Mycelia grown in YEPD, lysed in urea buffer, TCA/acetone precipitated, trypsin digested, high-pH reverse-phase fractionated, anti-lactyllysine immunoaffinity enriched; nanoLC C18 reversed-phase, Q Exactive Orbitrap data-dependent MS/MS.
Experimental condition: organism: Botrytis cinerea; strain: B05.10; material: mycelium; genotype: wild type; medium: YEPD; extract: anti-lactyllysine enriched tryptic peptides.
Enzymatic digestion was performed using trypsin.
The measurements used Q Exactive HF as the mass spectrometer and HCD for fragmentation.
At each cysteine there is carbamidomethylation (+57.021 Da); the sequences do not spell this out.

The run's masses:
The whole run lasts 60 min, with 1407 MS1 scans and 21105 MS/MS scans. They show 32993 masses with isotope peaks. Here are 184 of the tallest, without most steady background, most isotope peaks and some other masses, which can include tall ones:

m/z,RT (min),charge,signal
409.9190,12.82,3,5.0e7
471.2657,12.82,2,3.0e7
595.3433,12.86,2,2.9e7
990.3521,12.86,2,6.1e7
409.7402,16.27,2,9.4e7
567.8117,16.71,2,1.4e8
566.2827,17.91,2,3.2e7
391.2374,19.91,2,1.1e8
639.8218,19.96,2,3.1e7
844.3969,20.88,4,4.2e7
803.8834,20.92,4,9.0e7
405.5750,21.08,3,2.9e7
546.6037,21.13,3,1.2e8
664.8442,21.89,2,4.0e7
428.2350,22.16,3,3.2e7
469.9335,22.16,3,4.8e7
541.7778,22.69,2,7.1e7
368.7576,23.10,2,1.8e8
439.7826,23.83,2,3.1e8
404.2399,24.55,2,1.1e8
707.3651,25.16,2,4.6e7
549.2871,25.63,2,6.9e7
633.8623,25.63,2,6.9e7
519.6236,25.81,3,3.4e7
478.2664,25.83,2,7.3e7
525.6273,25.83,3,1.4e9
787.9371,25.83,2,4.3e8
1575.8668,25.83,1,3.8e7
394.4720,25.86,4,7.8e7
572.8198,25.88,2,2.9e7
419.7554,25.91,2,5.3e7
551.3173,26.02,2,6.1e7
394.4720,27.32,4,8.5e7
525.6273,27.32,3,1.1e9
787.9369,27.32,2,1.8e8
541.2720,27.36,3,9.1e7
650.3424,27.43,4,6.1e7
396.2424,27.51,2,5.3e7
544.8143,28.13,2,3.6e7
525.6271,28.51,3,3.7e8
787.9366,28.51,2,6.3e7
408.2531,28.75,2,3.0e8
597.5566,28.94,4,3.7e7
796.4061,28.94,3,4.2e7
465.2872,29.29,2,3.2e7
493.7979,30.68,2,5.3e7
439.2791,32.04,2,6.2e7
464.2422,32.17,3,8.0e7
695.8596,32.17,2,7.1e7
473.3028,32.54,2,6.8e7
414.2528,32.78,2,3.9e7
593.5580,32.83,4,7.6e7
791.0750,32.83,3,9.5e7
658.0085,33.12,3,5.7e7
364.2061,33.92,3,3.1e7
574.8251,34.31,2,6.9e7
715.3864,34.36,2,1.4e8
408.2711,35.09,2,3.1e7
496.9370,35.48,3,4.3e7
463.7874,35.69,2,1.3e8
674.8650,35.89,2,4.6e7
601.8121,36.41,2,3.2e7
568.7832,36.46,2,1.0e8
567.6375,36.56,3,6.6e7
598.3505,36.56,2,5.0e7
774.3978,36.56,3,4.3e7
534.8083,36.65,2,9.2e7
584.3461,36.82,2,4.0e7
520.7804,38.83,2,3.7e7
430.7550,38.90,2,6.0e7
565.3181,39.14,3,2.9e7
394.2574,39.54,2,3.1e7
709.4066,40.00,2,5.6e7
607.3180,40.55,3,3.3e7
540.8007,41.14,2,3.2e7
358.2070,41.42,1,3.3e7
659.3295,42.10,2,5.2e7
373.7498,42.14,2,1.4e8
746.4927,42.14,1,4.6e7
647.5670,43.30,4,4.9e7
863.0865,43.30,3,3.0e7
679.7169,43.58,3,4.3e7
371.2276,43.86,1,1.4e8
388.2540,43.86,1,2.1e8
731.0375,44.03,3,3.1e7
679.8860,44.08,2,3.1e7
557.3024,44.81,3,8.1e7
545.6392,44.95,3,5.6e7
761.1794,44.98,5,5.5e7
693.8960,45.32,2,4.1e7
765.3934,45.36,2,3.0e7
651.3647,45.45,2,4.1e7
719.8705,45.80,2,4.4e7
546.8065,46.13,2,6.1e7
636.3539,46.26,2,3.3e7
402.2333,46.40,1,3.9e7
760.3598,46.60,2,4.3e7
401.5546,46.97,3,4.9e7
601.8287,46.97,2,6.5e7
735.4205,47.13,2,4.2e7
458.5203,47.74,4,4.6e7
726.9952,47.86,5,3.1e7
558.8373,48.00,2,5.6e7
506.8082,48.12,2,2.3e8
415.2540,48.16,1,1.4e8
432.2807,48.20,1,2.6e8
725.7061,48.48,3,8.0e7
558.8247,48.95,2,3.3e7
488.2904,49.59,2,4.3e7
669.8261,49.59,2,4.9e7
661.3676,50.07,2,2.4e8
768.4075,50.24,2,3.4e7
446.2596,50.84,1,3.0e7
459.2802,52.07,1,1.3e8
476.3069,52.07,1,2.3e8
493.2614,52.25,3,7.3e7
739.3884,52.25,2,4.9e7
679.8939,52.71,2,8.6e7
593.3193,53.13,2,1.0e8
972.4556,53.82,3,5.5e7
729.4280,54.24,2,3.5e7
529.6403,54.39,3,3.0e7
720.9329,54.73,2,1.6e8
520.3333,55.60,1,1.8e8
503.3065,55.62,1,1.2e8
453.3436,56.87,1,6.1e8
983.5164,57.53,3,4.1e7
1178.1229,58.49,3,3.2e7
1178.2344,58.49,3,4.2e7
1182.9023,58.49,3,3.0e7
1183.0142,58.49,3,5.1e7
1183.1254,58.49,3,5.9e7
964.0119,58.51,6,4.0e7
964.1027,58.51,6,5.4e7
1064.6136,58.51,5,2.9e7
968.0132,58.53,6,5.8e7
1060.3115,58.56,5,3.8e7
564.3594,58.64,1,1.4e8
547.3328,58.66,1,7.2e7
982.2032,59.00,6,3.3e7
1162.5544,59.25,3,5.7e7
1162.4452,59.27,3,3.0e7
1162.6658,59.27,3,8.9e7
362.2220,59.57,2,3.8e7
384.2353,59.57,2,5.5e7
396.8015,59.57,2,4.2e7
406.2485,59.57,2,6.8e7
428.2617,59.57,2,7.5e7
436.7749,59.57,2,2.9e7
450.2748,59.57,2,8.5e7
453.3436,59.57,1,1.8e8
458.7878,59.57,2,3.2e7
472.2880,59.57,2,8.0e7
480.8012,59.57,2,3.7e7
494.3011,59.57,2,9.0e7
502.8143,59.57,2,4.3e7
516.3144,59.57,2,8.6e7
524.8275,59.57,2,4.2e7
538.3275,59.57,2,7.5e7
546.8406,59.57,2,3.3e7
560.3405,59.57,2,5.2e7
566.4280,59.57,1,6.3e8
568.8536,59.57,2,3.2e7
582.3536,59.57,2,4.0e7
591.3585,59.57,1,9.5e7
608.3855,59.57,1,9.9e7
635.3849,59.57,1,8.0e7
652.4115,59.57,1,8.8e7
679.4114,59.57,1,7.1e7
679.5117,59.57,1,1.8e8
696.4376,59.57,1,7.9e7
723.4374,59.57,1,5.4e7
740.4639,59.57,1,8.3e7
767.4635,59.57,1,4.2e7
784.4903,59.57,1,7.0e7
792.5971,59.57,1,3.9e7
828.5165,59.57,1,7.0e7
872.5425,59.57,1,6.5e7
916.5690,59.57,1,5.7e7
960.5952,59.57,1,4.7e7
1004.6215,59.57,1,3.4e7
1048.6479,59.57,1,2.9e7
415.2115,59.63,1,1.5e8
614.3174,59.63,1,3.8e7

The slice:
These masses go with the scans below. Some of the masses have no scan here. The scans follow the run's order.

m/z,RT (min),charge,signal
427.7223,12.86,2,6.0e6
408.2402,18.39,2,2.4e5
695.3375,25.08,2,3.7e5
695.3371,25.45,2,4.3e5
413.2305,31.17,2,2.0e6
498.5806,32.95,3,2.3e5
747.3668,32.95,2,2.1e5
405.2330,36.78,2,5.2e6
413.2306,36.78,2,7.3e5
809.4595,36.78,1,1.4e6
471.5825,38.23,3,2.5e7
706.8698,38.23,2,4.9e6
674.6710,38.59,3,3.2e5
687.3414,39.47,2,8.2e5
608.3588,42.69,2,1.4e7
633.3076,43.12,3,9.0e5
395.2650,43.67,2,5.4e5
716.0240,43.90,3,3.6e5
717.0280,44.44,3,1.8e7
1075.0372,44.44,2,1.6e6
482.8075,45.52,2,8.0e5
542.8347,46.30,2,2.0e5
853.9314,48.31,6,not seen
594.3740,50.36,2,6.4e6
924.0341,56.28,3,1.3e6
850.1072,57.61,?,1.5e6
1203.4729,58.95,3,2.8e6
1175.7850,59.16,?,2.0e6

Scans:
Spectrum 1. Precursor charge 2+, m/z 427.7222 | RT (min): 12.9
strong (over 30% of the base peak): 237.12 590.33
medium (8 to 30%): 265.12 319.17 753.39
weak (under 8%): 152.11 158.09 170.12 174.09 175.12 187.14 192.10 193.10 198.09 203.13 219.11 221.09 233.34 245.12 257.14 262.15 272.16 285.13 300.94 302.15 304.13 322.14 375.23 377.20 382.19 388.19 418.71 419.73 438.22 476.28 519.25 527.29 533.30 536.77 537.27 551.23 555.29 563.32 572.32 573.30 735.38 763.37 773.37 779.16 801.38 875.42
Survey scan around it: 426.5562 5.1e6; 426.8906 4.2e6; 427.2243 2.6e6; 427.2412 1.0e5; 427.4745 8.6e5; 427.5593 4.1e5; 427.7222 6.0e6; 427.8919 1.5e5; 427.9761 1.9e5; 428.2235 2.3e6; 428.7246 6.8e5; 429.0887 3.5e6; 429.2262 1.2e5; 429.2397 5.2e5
Candidate sequences:
- TYGK(hib)GSR, high
Peak labels:
ion	m/z
y1-NH3	158.09
y1	175.12
internal YG-CO	193.10
internal YG	221.09
a2	237.12
y2-NH3	245.12
y2	262.15
b2	265.12
internal GK(hib)	272.16
y3-NH3	302.15
b3-H2O	304.13
y3	319.17
b3	322.14
y6^2	377.20
parent-H2O^2	418.71
b4-NH3	519.25
y4	533.30
y5-H2O	572.32
y5-NH3	573.30
y5	590.33
y6-H2O	735.38
y6	753.39

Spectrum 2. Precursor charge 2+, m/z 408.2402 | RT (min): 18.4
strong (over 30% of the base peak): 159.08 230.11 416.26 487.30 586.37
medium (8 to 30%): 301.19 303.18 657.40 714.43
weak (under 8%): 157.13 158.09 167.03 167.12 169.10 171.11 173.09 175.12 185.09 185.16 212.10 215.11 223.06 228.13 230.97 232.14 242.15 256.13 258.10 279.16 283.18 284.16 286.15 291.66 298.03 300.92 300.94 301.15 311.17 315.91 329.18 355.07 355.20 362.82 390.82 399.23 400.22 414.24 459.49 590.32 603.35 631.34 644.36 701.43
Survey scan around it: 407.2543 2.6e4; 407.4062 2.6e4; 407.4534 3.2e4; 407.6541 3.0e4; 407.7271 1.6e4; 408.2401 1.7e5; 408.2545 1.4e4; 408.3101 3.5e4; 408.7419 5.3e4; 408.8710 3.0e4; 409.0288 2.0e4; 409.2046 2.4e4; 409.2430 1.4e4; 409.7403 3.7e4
Candidate sequences:
- NITAIAGR, very high
Peak labels:
ion	m/z
y1-NH3	158.09
internal TA	173.09
y1	175.12
y2-NH3	215.11
b2	228.13
y2	232.14
internal IAG	242.15
y3-NH3	286.15
a3	301.19
y3	303.18
b3-H2O	311.17
b3	329.18
parent-H2O^2	399.23
b4	400.22
y4	416.26
y5	487.30
y7	701.43

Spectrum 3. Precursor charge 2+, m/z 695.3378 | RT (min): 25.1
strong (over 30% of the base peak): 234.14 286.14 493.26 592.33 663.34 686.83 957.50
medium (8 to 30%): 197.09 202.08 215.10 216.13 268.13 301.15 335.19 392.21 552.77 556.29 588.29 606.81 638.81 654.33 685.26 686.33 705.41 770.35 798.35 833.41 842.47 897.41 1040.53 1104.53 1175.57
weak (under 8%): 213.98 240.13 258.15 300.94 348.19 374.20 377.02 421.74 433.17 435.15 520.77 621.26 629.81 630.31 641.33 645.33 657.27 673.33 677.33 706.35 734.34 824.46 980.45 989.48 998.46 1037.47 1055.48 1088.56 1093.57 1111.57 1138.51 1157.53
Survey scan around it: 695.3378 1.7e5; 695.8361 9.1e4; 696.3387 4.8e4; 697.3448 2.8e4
Candidate sequences:
- (ac)-ATAM(ox)DHLVTGTSK, very high
Peak labels:
ion	m/z
b2-H2O	197.09
b2	215.10
y2-H2O	216.13
y2	234.14
a3	258.15
b3-H2O	268.13
b3	286.14
y3	335.19
y4-H2O	374.20
y4	392.21
y8^2	421.74
b4	433.17
internal TAM(ox)D	435.15
y5	493.26
y10-CH4SO^2	520.77
y10^2	552.77
y11-CH4SO^2	556.29
y11^2	588.29
y6	592.33
y12-CH4SO^2	606.81
b6-CH4SO	621.26
y12-H2O^2	629.81
y12-H2O^2+i	630.31
y12^2	638.81
a6	657.27
parent-CH4SO^2	663.34
b6	685.26
parent-H2O^2	686.33
parent-H2O^2+i	686.83
y7	705.41
b7-CH4SO	734.34
a7	770.35
b7	798.35
y8-H2O	824.46
b8-CH4SO	833.41
y8	842.47
b8	897.41
y9	957.50
b9-H2O	980.45
b9	998.46
b10-H2O	1037.47
y10-CH4SO	1040.53
b10	1055.48
y10	1104.53
y11-CH4SO	1111.57
b11-H2O	1138.51
y11	1175.57

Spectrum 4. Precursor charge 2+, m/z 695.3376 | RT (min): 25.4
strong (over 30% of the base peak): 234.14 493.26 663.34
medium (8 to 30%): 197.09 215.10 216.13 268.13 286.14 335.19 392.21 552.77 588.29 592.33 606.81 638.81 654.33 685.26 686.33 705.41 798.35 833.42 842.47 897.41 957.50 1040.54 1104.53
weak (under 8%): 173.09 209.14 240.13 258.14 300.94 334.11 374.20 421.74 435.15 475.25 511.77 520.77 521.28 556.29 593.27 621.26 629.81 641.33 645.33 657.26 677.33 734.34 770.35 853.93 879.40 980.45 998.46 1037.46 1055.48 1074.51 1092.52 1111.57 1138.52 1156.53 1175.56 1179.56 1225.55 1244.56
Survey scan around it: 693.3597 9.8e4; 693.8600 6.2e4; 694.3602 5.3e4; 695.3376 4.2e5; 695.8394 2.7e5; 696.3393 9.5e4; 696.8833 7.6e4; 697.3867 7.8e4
Same precursor as scan 3 and at about the same time. The peaks in common include that scan's y8, y8^2, y9, y10, y10^2, y11, y11^2 and y12^2.
Candidate sequences:
- (ac)-ATAM(ox)DHLVTGTSK, very high
Peak labels:
ion	m/z
internal TA	173.09
b2-H2O	197.09
b2	215.10
y2-H2O	216.13
y2	234.14
a3	258.14
b3-H2O	268.13
b3	286.14
internal AM(ox)D	334.11
y3	335.19
y4-H2O	374.20
y4	392.21
y8^2	421.74
internal TAM(ox)D	435.15
y5-H2O	475.25
y5	493.26
y10-CH4SO^2	520.77
y10-CH4SO^2+i	521.28
y10^2	552.77
y11-CH4SO^2	556.29
y11^2	588.29
y6	592.33
y12-CH4SO^2	606.81
b6-CH4SO	621.26
y12-H2O^2	629.81
y12^2	638.81
a6	657.26
parent-CH4SO^2	663.34
b6	685.26
parent-H2O^2	686.33
y7	705.41
b7-CH4SO	734.34
a7	770.35
b7	798.35
b8-CH4SO	833.42
y8	842.47
b8-H2O	879.40
b8	897.41
y9	957.50
b9-H2O	980.45
b9	998.46
b10-H2O	1037.46
y10-CH4SO	1040.54
b10	1055.48
b11-CH4SO	1092.52
y10	1104.53
b11-H2O	1138.52
b11	1156.53
y11	1175.56
b12-CH4SO	1179.56
b12-H2O	1225.55

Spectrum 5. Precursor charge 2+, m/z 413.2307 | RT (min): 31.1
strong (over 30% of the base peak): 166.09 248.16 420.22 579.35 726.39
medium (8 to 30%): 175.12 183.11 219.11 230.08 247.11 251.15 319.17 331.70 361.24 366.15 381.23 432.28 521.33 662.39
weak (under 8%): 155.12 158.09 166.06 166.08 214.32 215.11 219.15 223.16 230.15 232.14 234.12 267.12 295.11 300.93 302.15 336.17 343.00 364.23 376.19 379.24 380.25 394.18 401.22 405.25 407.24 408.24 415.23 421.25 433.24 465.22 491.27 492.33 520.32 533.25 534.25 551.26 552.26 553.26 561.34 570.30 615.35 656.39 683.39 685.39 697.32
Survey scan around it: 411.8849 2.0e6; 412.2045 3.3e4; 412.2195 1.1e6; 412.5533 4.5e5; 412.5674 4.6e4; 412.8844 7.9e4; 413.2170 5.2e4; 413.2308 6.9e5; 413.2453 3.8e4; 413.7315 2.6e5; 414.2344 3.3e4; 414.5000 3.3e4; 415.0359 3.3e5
Candidate sequences:
- VM(ox)FALTK, very high
Peak labels:
ion	m/z
b2-CH4SO	183.11
y2-H2O	230.15
b2	247.11
y2	248.16
y3	361.24
internal M(ox)FA	366.15
parent-CH4SO^2	381.23
b3	394.18
b4-CH4SO	401.22
y4	432.28
internal FALT	433.24
b4	465.22
y5-H2O	561.34
y5	579.35
b6-CH4SO	615.35
y6-CH4SO	662.39
y6	726.39

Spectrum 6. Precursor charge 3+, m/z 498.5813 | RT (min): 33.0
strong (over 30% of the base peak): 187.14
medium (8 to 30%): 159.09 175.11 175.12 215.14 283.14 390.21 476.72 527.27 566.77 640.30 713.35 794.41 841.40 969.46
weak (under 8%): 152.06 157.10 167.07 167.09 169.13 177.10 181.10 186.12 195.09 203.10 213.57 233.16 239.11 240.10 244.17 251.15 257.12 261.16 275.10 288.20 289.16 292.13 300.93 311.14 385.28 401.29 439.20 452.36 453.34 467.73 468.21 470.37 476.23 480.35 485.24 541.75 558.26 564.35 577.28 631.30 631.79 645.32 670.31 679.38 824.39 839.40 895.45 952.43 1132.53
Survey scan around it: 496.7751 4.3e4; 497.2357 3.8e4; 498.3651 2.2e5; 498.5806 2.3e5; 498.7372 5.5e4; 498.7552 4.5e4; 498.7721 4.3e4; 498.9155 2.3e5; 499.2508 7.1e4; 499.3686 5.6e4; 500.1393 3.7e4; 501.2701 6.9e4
Candidate sequences:
- TLFYQQWHTNR, very high
Peak labels:
ion	m/z
Imm-W	159.09
y1	175.12
a2	187.14
b2	215.14
internal LF-CO	233.16
internal HT	239.11
internal QQ	257.12
internal LF	261.16
internal FY-CO	283.14
y2	289.16
internal YQ	292.13
internal FY	311.14
y3	390.21
internal FYQ	439.20
y7-H2O^2	476.23
y7-NH3^2	476.72
y7^2	485.24
y4	527.27
y8-NH3^2	558.26
y8^2	566.77
y9-H2O^2	631.30
y9-NH3^2	631.79
y9^2	640.30
y5	713.35
y6-NH3	824.39
y6	841.40
y7	969.46
y8	1132.53

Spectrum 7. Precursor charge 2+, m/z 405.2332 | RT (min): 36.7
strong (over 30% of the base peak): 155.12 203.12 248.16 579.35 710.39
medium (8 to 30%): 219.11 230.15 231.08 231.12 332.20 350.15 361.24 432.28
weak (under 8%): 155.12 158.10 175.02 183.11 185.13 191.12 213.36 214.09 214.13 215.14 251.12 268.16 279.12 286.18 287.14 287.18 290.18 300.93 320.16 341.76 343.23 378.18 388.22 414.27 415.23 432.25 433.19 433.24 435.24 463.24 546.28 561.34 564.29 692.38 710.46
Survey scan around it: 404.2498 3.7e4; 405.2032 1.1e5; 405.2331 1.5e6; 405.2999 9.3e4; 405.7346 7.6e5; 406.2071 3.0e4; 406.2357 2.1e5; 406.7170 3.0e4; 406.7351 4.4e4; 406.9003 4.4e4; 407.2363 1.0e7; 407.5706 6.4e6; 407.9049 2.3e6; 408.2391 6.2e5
Against scan 5, this peptide measures about 16.00 Da lighter. Shared peaks include that scan's y2, y3, y4 and y5. Moved by the same mass: scan 5's b2 to 231.12, b3 to 378.18, y6 to 710.39.
Candidate sequences:
- VMFALTK, high
Peak labels:
ion	m/z
internal AL	185.13
internal FA-CO	191.12
a2	203.12
internal LT	215.14
internal FA	219.11
y2-H2O	230.15
b2	231.12
y2	248.16
internal MF-CO	251.12
internal ALT-H2O	268.16
internal MF	279.12
internal ALT	286.18
y5^2	290.18
internal FAL	332.20
y3-H2O	343.23
internal MFA	350.15
y3	361.24
b3	378.18
y4-H2O	414.27
y4	432.28
internal FALT	433.24
internal MFAL	463.24
y5-H2O	561.34
y5	579.35
y6-H2O	692.38
y6	710.39

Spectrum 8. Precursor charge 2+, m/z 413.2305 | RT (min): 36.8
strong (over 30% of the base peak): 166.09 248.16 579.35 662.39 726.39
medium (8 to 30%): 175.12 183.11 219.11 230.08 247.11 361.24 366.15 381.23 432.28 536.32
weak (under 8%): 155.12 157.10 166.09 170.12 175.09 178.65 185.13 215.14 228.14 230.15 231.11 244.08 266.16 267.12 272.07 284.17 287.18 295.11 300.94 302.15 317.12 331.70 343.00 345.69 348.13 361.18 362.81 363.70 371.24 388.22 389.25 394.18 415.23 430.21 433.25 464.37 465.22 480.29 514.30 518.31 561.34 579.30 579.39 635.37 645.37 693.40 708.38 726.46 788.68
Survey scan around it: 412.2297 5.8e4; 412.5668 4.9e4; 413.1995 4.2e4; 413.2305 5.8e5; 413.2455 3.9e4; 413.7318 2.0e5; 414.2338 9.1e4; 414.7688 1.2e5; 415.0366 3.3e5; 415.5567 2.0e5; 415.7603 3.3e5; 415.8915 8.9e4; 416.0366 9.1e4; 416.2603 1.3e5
Same precursor as scan 5, but 6 min later. The peaks in common include that scan's b2, b3, b4, y2, y3, y4, y5 and y6.
Candidate sequences:
- VM(ox)FALTK, very high
Peak labels:
ion	m/z
b2-CH4SO	183.11
a2	219.11
y2-H2O	230.15
b2	247.11
y2	248.16
y6-CH4SO^2	331.70
y3	361.24
y6^2	363.70
internal M(ox)FA	366.15
parent-CH4SO^2	381.23
b3	394.18
y4	432.28
internal FALT	433.25
b4	465.22
b5-CH4SO	514.30
y5-H2O	561.34
y5	579.35
y6-CH4SO	662.39
y6-H2O	708.38
y6	726.39

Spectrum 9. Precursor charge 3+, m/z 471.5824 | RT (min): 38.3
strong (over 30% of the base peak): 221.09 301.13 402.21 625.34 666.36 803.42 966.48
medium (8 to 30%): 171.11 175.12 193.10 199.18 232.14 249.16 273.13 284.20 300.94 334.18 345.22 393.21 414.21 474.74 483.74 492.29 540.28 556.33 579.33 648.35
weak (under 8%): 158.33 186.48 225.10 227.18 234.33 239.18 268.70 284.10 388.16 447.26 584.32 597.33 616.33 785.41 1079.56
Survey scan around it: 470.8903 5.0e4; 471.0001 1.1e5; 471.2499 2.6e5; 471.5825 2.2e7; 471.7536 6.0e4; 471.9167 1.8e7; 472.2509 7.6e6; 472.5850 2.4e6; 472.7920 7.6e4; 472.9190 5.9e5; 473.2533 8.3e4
Candidate sequences:
- YGLIYHSSFIGR, very high
Peak labels:
ion	m/z
internal GL	171.11
y1	175.12
a2	193.10
internal LI-CO	199.18
b2	221.09
internal HS	225.10
internal LI	227.18
y2	232.14
internal YH-CO	273.13
internal GLI	284.20
internal YH	301.13
b3	334.18
y3	345.22
internal YHS	388.16
y7-H2O^2	393.21
y7^2	402.21
internal IYH	414.21
b4	447.26
y8-H2O^2	474.74
y8^2	483.74
y4	492.29
y9^2	540.28
y5	579.33
y11-H2O^2	616.33
y11^2	625.34
y6-H2O	648.35
y6	666.36
y7-H2O	785.41
y7	803.42
y8	966.48
y9	1079.56

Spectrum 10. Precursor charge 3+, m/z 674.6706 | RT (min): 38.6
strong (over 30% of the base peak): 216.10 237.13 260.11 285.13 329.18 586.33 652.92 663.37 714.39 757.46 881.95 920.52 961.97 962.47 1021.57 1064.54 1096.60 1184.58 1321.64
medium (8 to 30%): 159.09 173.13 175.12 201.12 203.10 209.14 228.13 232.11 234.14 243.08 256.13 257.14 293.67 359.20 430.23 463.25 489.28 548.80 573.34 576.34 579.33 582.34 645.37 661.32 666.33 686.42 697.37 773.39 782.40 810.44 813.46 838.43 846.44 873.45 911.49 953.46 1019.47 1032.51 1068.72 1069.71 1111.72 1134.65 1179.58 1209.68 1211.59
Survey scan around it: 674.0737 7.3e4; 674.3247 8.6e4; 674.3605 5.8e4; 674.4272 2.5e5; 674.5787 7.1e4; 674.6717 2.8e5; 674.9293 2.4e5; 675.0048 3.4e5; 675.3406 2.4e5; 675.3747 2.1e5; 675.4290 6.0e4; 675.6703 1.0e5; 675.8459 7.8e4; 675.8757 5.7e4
Candidate sequences:
- VCSIQLHGDTTFSLTQSK, very high
Peak labels:
ion	m/z
a2	232.11
y2	234.14
b2	260.11
internal SIQ	329.18
internal SLTQ	430.23
y4	463.25
y5	576.34
y12^2	661.32
y6	663.37
y14-NH3^2	773.39
y7	810.44
b7	838.43
y16-NH3^2	873.45
y16^2	881.95
y8	911.49
y17-NH3^2	953.46
y17^2	961.97
y17^2+i	962.47
y11	1184.58
y12	1321.64

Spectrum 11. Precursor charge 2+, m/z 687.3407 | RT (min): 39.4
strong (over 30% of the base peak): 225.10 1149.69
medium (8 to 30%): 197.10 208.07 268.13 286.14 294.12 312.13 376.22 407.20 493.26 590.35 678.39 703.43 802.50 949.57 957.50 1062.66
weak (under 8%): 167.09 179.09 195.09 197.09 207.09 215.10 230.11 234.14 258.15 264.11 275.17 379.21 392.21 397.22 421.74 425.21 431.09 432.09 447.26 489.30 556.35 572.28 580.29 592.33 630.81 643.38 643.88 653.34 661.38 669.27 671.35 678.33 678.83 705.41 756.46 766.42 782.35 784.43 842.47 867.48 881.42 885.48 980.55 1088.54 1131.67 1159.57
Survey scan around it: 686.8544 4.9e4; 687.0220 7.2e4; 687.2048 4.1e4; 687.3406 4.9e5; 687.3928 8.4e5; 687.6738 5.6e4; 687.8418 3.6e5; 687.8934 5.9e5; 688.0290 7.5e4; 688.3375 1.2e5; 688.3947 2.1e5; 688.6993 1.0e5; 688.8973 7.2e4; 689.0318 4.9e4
Against scan 4, this peptide measures about 15.99 Da lighter. The peaks in common include scan 4's y2, y4, y5, y6, y7, y8, y8^2 and y9. Moved by the same mass: scan 4's b6 to 669.27, b7 to 782.35, b8 to 881.42, y10 to 1088.54, y11 to 1159.57.
Candidate sequences:
- (ac)-ATAMDHLVTGTSK, very high
Peak labels:
ion	m/z
b2-H2O	197.09
b2	215.10
y2	234.14
a3	258.15
b3-H2O	268.13
b3	286.14
y4	392.21
y8^2	421.74
y5	493.26
y11^2	580.29
y6	592.33
y12^2	630.81
b6	669.27
parent-H2O^2	678.33
parent-NH3^2	678.83
y7	705.41
b7	782.35
y8	842.47
b8	881.42
y9	957.50
y10	1088.54
y11	1159.57
Likely also present: SHSIFVITITQK, charge 2, m/z 687.39; its peaks: b2 225.10, y2 275.17, b3 312.13, y3 376.22, b4 425.21, y4 489.30, b5 572.28, y5 590.35, b6 671.35, y6 703.43, b7 784.43, y7 802.50, b8 885.48, y8 949.57, y9 1062.66, y10 1149.69

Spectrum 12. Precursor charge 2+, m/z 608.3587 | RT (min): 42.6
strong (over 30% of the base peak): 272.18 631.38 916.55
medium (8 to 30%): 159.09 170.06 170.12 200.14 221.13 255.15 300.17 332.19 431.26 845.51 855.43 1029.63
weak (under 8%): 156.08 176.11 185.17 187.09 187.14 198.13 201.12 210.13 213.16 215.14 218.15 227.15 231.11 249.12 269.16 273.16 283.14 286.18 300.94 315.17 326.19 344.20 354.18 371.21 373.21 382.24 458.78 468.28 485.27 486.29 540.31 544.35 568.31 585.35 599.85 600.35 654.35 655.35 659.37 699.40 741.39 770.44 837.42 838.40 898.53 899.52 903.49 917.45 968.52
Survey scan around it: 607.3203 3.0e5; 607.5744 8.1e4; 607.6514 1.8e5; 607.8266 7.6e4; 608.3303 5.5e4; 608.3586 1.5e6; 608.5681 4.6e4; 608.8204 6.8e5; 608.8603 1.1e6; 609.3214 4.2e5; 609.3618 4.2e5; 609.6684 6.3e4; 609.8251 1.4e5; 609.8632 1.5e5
Candidate sequences:
- WIAK(hib)SLVNAK, high
Peak labels:
ion	m/z
Imm-W	159.09
internal LV-CO	185.17
y2-NH3	201.12
internal LV	213.16
y2	218.15
a2	272.18
internal AK(hib)	286.18
b2	300.17
y3-NH3	315.17
y3	332.19
b3	371.21
internal AK(hib)S	373.21
y4	431.26
y8^2	458.78
internal IAK(hib)S	486.29
y5	544.35
b4-NH3	568.31
parent-NH3^2	599.85
parent-NH3^2+i	600.35
y6	631.38
b5-NH3	655.35
y7	845.51
y8-H2O	898.53
y8-NH3	899.52
y8	916.55
y9	1029.63

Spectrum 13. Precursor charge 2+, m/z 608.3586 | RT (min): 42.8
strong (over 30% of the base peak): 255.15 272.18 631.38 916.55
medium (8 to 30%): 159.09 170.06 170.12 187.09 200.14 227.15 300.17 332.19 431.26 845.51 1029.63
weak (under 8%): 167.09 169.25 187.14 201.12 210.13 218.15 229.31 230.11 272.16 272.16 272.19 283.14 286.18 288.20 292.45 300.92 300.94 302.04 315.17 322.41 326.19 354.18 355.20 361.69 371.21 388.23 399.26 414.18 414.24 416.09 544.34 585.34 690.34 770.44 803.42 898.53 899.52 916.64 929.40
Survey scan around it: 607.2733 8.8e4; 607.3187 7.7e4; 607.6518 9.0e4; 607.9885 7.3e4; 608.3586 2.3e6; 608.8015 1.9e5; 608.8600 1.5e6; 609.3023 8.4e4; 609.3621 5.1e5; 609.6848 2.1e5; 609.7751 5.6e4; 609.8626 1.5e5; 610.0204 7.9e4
The same precursor as scan 12 and at about the same time. Recurring here: that scan's y2, y3, y4, y5, y6, y7, y8 and y9.
Candidate sequences:
- WIAK(hib)SLVNAK, high
Peak labels:
ion	m/z
Imm-W	159.09
y2-NH3	201.12
y2	218.15
a2	272.18
internal AK(hib)	286.18
b2	300.17
y3-NH3	315.17
y3	332.19
b3	371.21
internal IAK(hib)	399.26
y4-NH3	414.24
y4	431.26
y5	544.34
b4	585.34
y6	631.38
y7	845.51
y8-H2O	898.53
y8-NH3	899.52
y8	916.55
y9	1029.63

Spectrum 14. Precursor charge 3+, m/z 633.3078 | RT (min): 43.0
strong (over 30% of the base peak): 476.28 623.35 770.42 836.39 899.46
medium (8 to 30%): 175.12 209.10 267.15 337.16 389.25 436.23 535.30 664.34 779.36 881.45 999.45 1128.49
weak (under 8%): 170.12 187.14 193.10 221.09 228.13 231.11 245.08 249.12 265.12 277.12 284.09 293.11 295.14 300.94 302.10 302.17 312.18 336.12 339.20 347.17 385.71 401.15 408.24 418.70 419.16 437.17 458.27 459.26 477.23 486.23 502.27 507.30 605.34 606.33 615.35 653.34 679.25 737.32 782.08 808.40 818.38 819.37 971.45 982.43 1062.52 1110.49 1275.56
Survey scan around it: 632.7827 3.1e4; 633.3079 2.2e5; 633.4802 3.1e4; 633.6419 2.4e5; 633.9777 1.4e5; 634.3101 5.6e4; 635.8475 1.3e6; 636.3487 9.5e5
Candidate sequences:
- AHQVVEDGYEFFSK(hib)R, high
Peak labels:
ion	m/z
y1	175.12
internal GY-CO	193.10
b2	209.10
internal GY	221.09
internal QV	228.13
internal ED	245.08
internal EF-CO	249.12
internal YE-CO	265.12
internal FF-CO	267.15
internal EF	277.12
internal EDG-H2O	284.09
internal YE	293.11
internal FF	295.14
internal EDG	302.10
internal SK(hib)	302.17
y4^2	312.18
internal DGY	336.12
b3	337.16
y5^2	385.71
y2	389.25
a4	408.24
b8^2	418.70
b4	436.23
y3-H2O	458.27
y3-NH3	459.26
y3	476.28
a5	507.30
b5	535.30
y4-H2O	605.34
y4-NH3	606.33
y4	623.35
b6	664.34
y5	770.42
b7	779.36
a8	808.40
b8-H2O	818.38
b8-NH3	819.37
b8	836.39
y6-H2O	881.45
y6	899.46
a9	971.45
b9-NH3	982.43
b9	999.45
y7	1062.52
b10-H2O	1110.49
b10	1128.49
b11	1275.56

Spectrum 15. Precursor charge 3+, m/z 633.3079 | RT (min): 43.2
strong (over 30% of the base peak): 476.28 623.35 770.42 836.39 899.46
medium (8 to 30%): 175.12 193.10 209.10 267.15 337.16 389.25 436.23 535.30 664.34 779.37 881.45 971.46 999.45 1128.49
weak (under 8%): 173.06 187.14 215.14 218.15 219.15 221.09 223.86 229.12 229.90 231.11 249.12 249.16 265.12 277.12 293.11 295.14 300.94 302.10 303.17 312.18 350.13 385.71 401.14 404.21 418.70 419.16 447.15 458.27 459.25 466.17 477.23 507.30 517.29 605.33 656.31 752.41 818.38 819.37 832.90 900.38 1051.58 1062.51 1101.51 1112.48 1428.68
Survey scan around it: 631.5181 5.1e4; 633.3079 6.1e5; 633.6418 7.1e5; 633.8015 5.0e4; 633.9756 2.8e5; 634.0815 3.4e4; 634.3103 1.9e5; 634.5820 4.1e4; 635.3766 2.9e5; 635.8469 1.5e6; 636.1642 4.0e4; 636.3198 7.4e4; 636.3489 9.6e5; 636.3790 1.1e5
Same precursor as scan 14 and at about the same time. The peaks in common include scan 14's y1, y2, y3, y4, y4^2, y5, y5^2 and y6.
Candidate sequences:
- AHQVVEDGYEFFSK(hib)R, high
Peak labels:
ion	m/z
internal DG	173.06
y1	175.12
internal GY-CO	193.10
b2	209.10
internal GY	221.09
internal VE	229.12
internal EF-CO	249.12
internal YE-CO	265.12
internal FF-CO	267.15
internal EF	277.12
internal YE	293.11
internal FF	295.14
internal EDG	302.10
y4-H2O^2	303.17
y4^2	312.18
b3	337.16
internal GYE	350.13
y5^2	385.71
y2	389.25
b8^2	418.70
b4	436.23
y3-H2O	458.27
y3-NH3	459.25
y3	476.28
a5	507.30
b5-H2O	517.29
b5	535.30
y4	623.35
b6	664.34
y5-H2O	752.41
y5	770.42
b7	779.37
b8-H2O	818.38
b8-NH3	819.37
b8	836.39
y6-H2O	881.45
y6	899.46
a9	971.46
b9	999.45
b10	1128.49

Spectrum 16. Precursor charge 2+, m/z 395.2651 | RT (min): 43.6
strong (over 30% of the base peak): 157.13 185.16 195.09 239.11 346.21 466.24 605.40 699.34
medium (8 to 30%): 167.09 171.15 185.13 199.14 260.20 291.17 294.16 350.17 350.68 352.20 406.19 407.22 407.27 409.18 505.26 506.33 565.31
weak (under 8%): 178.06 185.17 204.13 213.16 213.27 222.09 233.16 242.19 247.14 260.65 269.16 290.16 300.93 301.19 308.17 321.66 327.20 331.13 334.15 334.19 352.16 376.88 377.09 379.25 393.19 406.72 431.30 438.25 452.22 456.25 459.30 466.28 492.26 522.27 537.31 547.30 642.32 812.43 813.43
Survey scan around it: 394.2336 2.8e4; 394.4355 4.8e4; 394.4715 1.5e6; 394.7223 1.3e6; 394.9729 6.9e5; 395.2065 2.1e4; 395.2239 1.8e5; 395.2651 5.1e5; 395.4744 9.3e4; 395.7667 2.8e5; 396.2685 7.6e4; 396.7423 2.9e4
Candidate sequences:
- AIVVFLK, low
Peak labels:
ion	m/z
a2	157.13
b2	185.13
y2-H2O	242.19
y2	260.20
internal VVF	346.21
y3	407.27
internal IVVF	459.30
y4	506.33
y5	605.40
Likely also present: THINVVVIGHVDSGK, charge 4, m/z 394.47; its peaks: y2 204.13, b2 239.11, y3 291.17, b3 352.20, y4 406.19, b4 466.24, y5 505.26, b5 565.31, y6 642.32, y7 699.34, y8 812.43

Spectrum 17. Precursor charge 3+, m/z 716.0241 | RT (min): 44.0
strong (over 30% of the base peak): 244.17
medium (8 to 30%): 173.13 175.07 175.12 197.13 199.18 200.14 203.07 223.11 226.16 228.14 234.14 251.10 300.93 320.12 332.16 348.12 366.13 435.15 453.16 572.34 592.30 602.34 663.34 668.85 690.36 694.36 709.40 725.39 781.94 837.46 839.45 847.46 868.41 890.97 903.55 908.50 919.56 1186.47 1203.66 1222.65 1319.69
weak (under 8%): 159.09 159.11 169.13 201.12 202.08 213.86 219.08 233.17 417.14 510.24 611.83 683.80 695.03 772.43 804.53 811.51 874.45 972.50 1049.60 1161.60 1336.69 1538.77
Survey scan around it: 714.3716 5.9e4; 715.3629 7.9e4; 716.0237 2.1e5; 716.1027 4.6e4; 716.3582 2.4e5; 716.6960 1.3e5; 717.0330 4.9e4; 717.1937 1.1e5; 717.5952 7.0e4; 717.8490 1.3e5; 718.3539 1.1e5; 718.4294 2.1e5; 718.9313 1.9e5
Candidate sequences:
- DSYSMLLNSNLAQHQTVPK, very high
Peak labels:
ion	m/z
internal VP-CO	169.13
internal TV-CO	173.13
a2	175.07
internal VP	197.13
internal LN-CO	200.14
internal TV	201.12
internal NS	202.08
b2	203.07
internal SM	219.08
internal SY-CO	223.11
y2-H2O	226.16
internal LN	228.14
y2	244.17
internal SY	251.10
internal SML	332.16
b3-H2O	348.12
b3	366.13
b4-H2O	435.15
b4	453.16
y5	572.34
y11^2	611.83
y12^2	668.85
y6	709.40
y13^2	725.39
y14^2	781.94
y7	837.46
y15^2	847.46
y16^2	890.97
y8	908.50
y17^2	972.50
y11	1222.65
y12	1336.69

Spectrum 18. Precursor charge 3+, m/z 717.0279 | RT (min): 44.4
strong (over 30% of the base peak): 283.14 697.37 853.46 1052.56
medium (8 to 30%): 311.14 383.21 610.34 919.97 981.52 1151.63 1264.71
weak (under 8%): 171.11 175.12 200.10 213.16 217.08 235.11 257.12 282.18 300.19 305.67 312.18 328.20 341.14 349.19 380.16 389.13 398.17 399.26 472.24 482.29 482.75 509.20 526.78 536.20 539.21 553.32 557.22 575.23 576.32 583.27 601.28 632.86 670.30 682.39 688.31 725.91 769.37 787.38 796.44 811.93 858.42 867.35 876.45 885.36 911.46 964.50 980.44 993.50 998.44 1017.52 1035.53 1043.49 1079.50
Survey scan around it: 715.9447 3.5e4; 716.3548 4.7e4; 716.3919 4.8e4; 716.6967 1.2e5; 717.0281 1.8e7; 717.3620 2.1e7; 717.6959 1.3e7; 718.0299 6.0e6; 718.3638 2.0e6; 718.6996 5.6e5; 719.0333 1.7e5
Candidate sequences:
- YFSEGDSVLVAQGVSGAVAHR, very high
Peak labels:
ion	m/z
internal VA	171.11
y1	175.12
internal AQ	200.10
internal VL	213.16
internal SE	217.08
internal FS	235.11
internal AQG	257.12
internal SVL-H2O	282.18
a2	283.14
internal SVL	300.19
y6^2	305.67
b2	311.14
y2	312.18
y7^2	349.19
b3-H2O	380.16
y3	383.21
internal SEGD	389.13
b3	398.17
internal SVLV	399.26
y4	482.29
y10-NH3^2	482.75
b4-H2O	509.20
y11^2	526.78
y5	553.32
y12^2	576.32
y6	610.34
y13^2	632.86
y14^2	682.39
y7	697.37
y15^2	725.91
y8	796.44
y17^2	811.93
y9	853.46
b8-H2O	867.35
y18^2	876.45
b8	885.36
y19-NH3^2	911.46
y19^2	919.97
y10-NH3	964.50
b9-H2O	980.44
y10	981.52
y20^2	993.50
b9	998.44
y11-NH3	1035.53
y11	1052.56
b10-H2O	1079.50
y12	1151.63
y13	1264.71

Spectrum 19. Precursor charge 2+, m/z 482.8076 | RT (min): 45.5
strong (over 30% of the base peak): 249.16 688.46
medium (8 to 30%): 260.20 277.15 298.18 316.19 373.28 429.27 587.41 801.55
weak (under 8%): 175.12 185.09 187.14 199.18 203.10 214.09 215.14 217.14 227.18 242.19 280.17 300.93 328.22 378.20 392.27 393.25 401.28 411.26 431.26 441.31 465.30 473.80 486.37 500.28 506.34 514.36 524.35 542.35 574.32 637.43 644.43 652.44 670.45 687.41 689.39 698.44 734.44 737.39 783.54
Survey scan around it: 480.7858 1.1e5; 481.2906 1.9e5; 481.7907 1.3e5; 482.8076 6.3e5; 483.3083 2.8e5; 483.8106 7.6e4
Candidate sequences:
- YLTTLLIK, low
- YLTTLLLK, low
Leucine and isoleucine cannot be told apart here.
Peak labels under the best match:
ion	m/z
internal TT-H2O	185.09
internal LT-CO	187.14
internal LL-CO	199.18
internal TT	203.10
internal LT	215.14
internal LL	227.18
y2-H2O	242.19
a2	249.16
y2	260.20
b2	277.15
internal LTT-H2O	298.18
internal LTT	316.19
internal TLL	328.22
y3	373.28
b3	378.20
y7-H2O^2	392.27
y7^2	401.28
internal LTTL	429.27
internal TLLI	441.31
parent-H2O^2	473.80
y4	486.37
b5-H2O	574.32
y5	587.41
y6-H2O	670.45
b6-H2O	687.41
y6	688.46
y7-H2O	783.54
y7	801.55

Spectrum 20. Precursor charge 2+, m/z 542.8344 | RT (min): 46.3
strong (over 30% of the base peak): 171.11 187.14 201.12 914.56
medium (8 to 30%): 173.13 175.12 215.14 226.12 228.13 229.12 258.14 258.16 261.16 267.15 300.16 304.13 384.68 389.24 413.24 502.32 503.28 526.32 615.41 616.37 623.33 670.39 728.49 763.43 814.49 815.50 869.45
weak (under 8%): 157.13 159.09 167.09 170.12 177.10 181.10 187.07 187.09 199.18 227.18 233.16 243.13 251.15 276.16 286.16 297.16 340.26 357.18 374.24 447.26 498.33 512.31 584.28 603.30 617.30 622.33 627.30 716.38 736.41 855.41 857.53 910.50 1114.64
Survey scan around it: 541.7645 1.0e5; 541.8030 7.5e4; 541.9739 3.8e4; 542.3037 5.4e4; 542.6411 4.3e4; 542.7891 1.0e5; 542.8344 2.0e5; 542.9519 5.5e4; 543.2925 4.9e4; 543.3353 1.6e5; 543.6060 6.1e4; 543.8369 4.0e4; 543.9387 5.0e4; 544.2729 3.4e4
Candidate sequences:
- AVGELILIEK, very high
Peak labels:
ion	m/z
b2	171.11
b3	228.13
y2-H2O	258.14
y2	276.16
internal GEL	300.16
internal LIL	340.26
b4	357.18
y3	389.24
internal GELI	413.24
y4	502.32
y5	615.41
y6	728.49
y7	857.53
y8	914.56

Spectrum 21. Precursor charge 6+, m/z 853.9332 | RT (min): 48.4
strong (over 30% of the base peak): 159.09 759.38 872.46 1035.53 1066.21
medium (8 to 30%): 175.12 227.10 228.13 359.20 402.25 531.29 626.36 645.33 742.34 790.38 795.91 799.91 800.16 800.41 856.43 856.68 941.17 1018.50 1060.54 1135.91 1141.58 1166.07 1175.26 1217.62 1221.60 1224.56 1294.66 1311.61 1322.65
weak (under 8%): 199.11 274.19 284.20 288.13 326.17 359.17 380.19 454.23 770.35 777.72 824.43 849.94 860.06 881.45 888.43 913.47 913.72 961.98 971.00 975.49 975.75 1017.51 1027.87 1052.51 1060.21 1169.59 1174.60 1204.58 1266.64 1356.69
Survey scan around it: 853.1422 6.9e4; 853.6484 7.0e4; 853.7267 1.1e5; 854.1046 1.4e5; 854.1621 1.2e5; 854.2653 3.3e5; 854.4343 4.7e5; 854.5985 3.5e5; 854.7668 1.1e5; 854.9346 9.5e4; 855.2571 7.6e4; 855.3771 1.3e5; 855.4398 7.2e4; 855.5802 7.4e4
Candidate sequences: no confident match

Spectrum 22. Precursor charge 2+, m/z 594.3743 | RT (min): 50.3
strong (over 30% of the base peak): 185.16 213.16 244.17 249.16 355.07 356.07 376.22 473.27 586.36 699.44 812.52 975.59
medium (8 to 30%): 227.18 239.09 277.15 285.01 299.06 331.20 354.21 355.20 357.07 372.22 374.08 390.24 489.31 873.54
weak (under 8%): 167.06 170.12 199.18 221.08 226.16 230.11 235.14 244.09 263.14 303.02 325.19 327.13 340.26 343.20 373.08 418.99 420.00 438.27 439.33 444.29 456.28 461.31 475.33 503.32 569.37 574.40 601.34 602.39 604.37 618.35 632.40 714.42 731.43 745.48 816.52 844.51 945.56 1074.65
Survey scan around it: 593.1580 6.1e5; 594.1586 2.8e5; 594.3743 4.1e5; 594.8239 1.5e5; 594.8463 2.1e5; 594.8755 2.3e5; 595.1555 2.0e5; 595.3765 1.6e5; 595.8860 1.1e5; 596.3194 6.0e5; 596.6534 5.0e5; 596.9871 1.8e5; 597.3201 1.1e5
Candidate sequences:
- LVYLLITQPK, very high
Peak labels:
ion	m/z
a2	185.16
internal LL-CO	199.18
b2	213.16
y2-H2O	226.16
internal LL	227.18
internal TQ	230.11
internal VY-CO	235.14
y2	244.17
internal YL-CO	249.16
internal VY	263.14
internal YL	277.15
internal ITQ-H2O	325.19
internal LLI	340.26
internal ITQ	343.20
y3-H2O	354.21
y3-NH3	355.20
y3	372.22
b3	376.22
internal YLL	390.24
internal LITQ	456.28
a4	461.31
y4	473.27
b4	489.31
internal YLLI	503.32
a5	574.40
y5	586.36
b5	602.39
y6	699.44
y7	812.52
b7	816.52
y8	975.59
y9	1074.65

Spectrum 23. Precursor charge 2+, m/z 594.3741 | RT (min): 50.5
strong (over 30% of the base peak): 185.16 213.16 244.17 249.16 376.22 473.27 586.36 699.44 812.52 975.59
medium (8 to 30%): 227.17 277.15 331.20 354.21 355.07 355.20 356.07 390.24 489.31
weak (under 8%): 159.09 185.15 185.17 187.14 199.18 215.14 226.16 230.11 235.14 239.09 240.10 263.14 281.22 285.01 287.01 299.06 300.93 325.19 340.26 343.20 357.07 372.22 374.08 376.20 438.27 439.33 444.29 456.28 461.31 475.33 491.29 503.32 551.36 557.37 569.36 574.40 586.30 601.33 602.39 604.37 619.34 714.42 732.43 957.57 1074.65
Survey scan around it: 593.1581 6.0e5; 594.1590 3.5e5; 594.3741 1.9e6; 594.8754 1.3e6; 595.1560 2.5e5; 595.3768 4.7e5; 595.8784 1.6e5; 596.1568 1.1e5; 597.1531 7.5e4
The same precursor as scan 22 and at about the same time. Recurring here: that scan's y2, y3, y4, y5, y6, y7, y8 and y9.
Candidate sequences:
- LVYLLITQPK, very high
Peak labels:
ion	m/z
a2	185.16
internal IT-CO	187.14
internal LL-CO	199.18
b2	213.16
internal IT	215.14
y2-H2O	226.16
internal LL	227.17
internal TQ	230.11
internal VY-CO	235.14
y2	244.17
internal YL-CO	249.16
internal VY	263.14
internal YL	277.15
internal ITQ-H2O	325.19
internal LLI	340.26
internal ITQ	343.20
y3-H2O	354.21
y3-NH3	355.20
y3	372.22
b3	376.22
internal YLL	390.24
internal LITQ	456.28
a4	461.31
y4	473.27
b4	489.31
internal YLLI	503.32
a5	574.40
y5	586.36
b5	602.39
y6	699.44
y7	812.52
y8-H2O	957.57
y8	975.59
y9	1074.65

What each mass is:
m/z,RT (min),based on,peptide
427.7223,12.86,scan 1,TYGK(hib)GSR
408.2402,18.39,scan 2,NITAIAGR
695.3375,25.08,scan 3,(ac)-ATAM(ox)DHLVTGTSK
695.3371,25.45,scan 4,(ac)-ATAM(ox)DHLVTGTSK
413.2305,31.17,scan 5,VM(ox)FALTK
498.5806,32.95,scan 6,TLFYQQWHTNR
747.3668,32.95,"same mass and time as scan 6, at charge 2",TLFYQQWHTNR
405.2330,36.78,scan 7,VMFALTK
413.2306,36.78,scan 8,VM(ox)FALTK
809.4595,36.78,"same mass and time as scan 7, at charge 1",VMFALTK
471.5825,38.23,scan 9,YGLIYHSSFIGR
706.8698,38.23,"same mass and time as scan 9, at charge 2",YGLIYHSSFIGR
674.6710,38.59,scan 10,VCSIQLHGDTTFSLTQSK
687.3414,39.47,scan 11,(ac)-ATAMDHLVTGTSK
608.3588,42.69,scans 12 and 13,WIAK(hib)SLVNAK
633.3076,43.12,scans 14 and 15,AHQVVEDGYEFFSK(hib)R
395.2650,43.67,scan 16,AIVVFLK (uncertain)
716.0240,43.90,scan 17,DSYSMLLNSNLAQHQTVPK
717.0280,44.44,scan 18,YFSEGDSVLVAQGVSGAVAHR
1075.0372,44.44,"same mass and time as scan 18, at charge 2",YFSEGDSVLVAQGVSGAVAHR
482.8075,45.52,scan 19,YLTTLLIK (I or L uncertain)
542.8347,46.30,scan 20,AVGELILIEK
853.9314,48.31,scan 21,unknown
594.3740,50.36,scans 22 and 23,LVYLLITQPK
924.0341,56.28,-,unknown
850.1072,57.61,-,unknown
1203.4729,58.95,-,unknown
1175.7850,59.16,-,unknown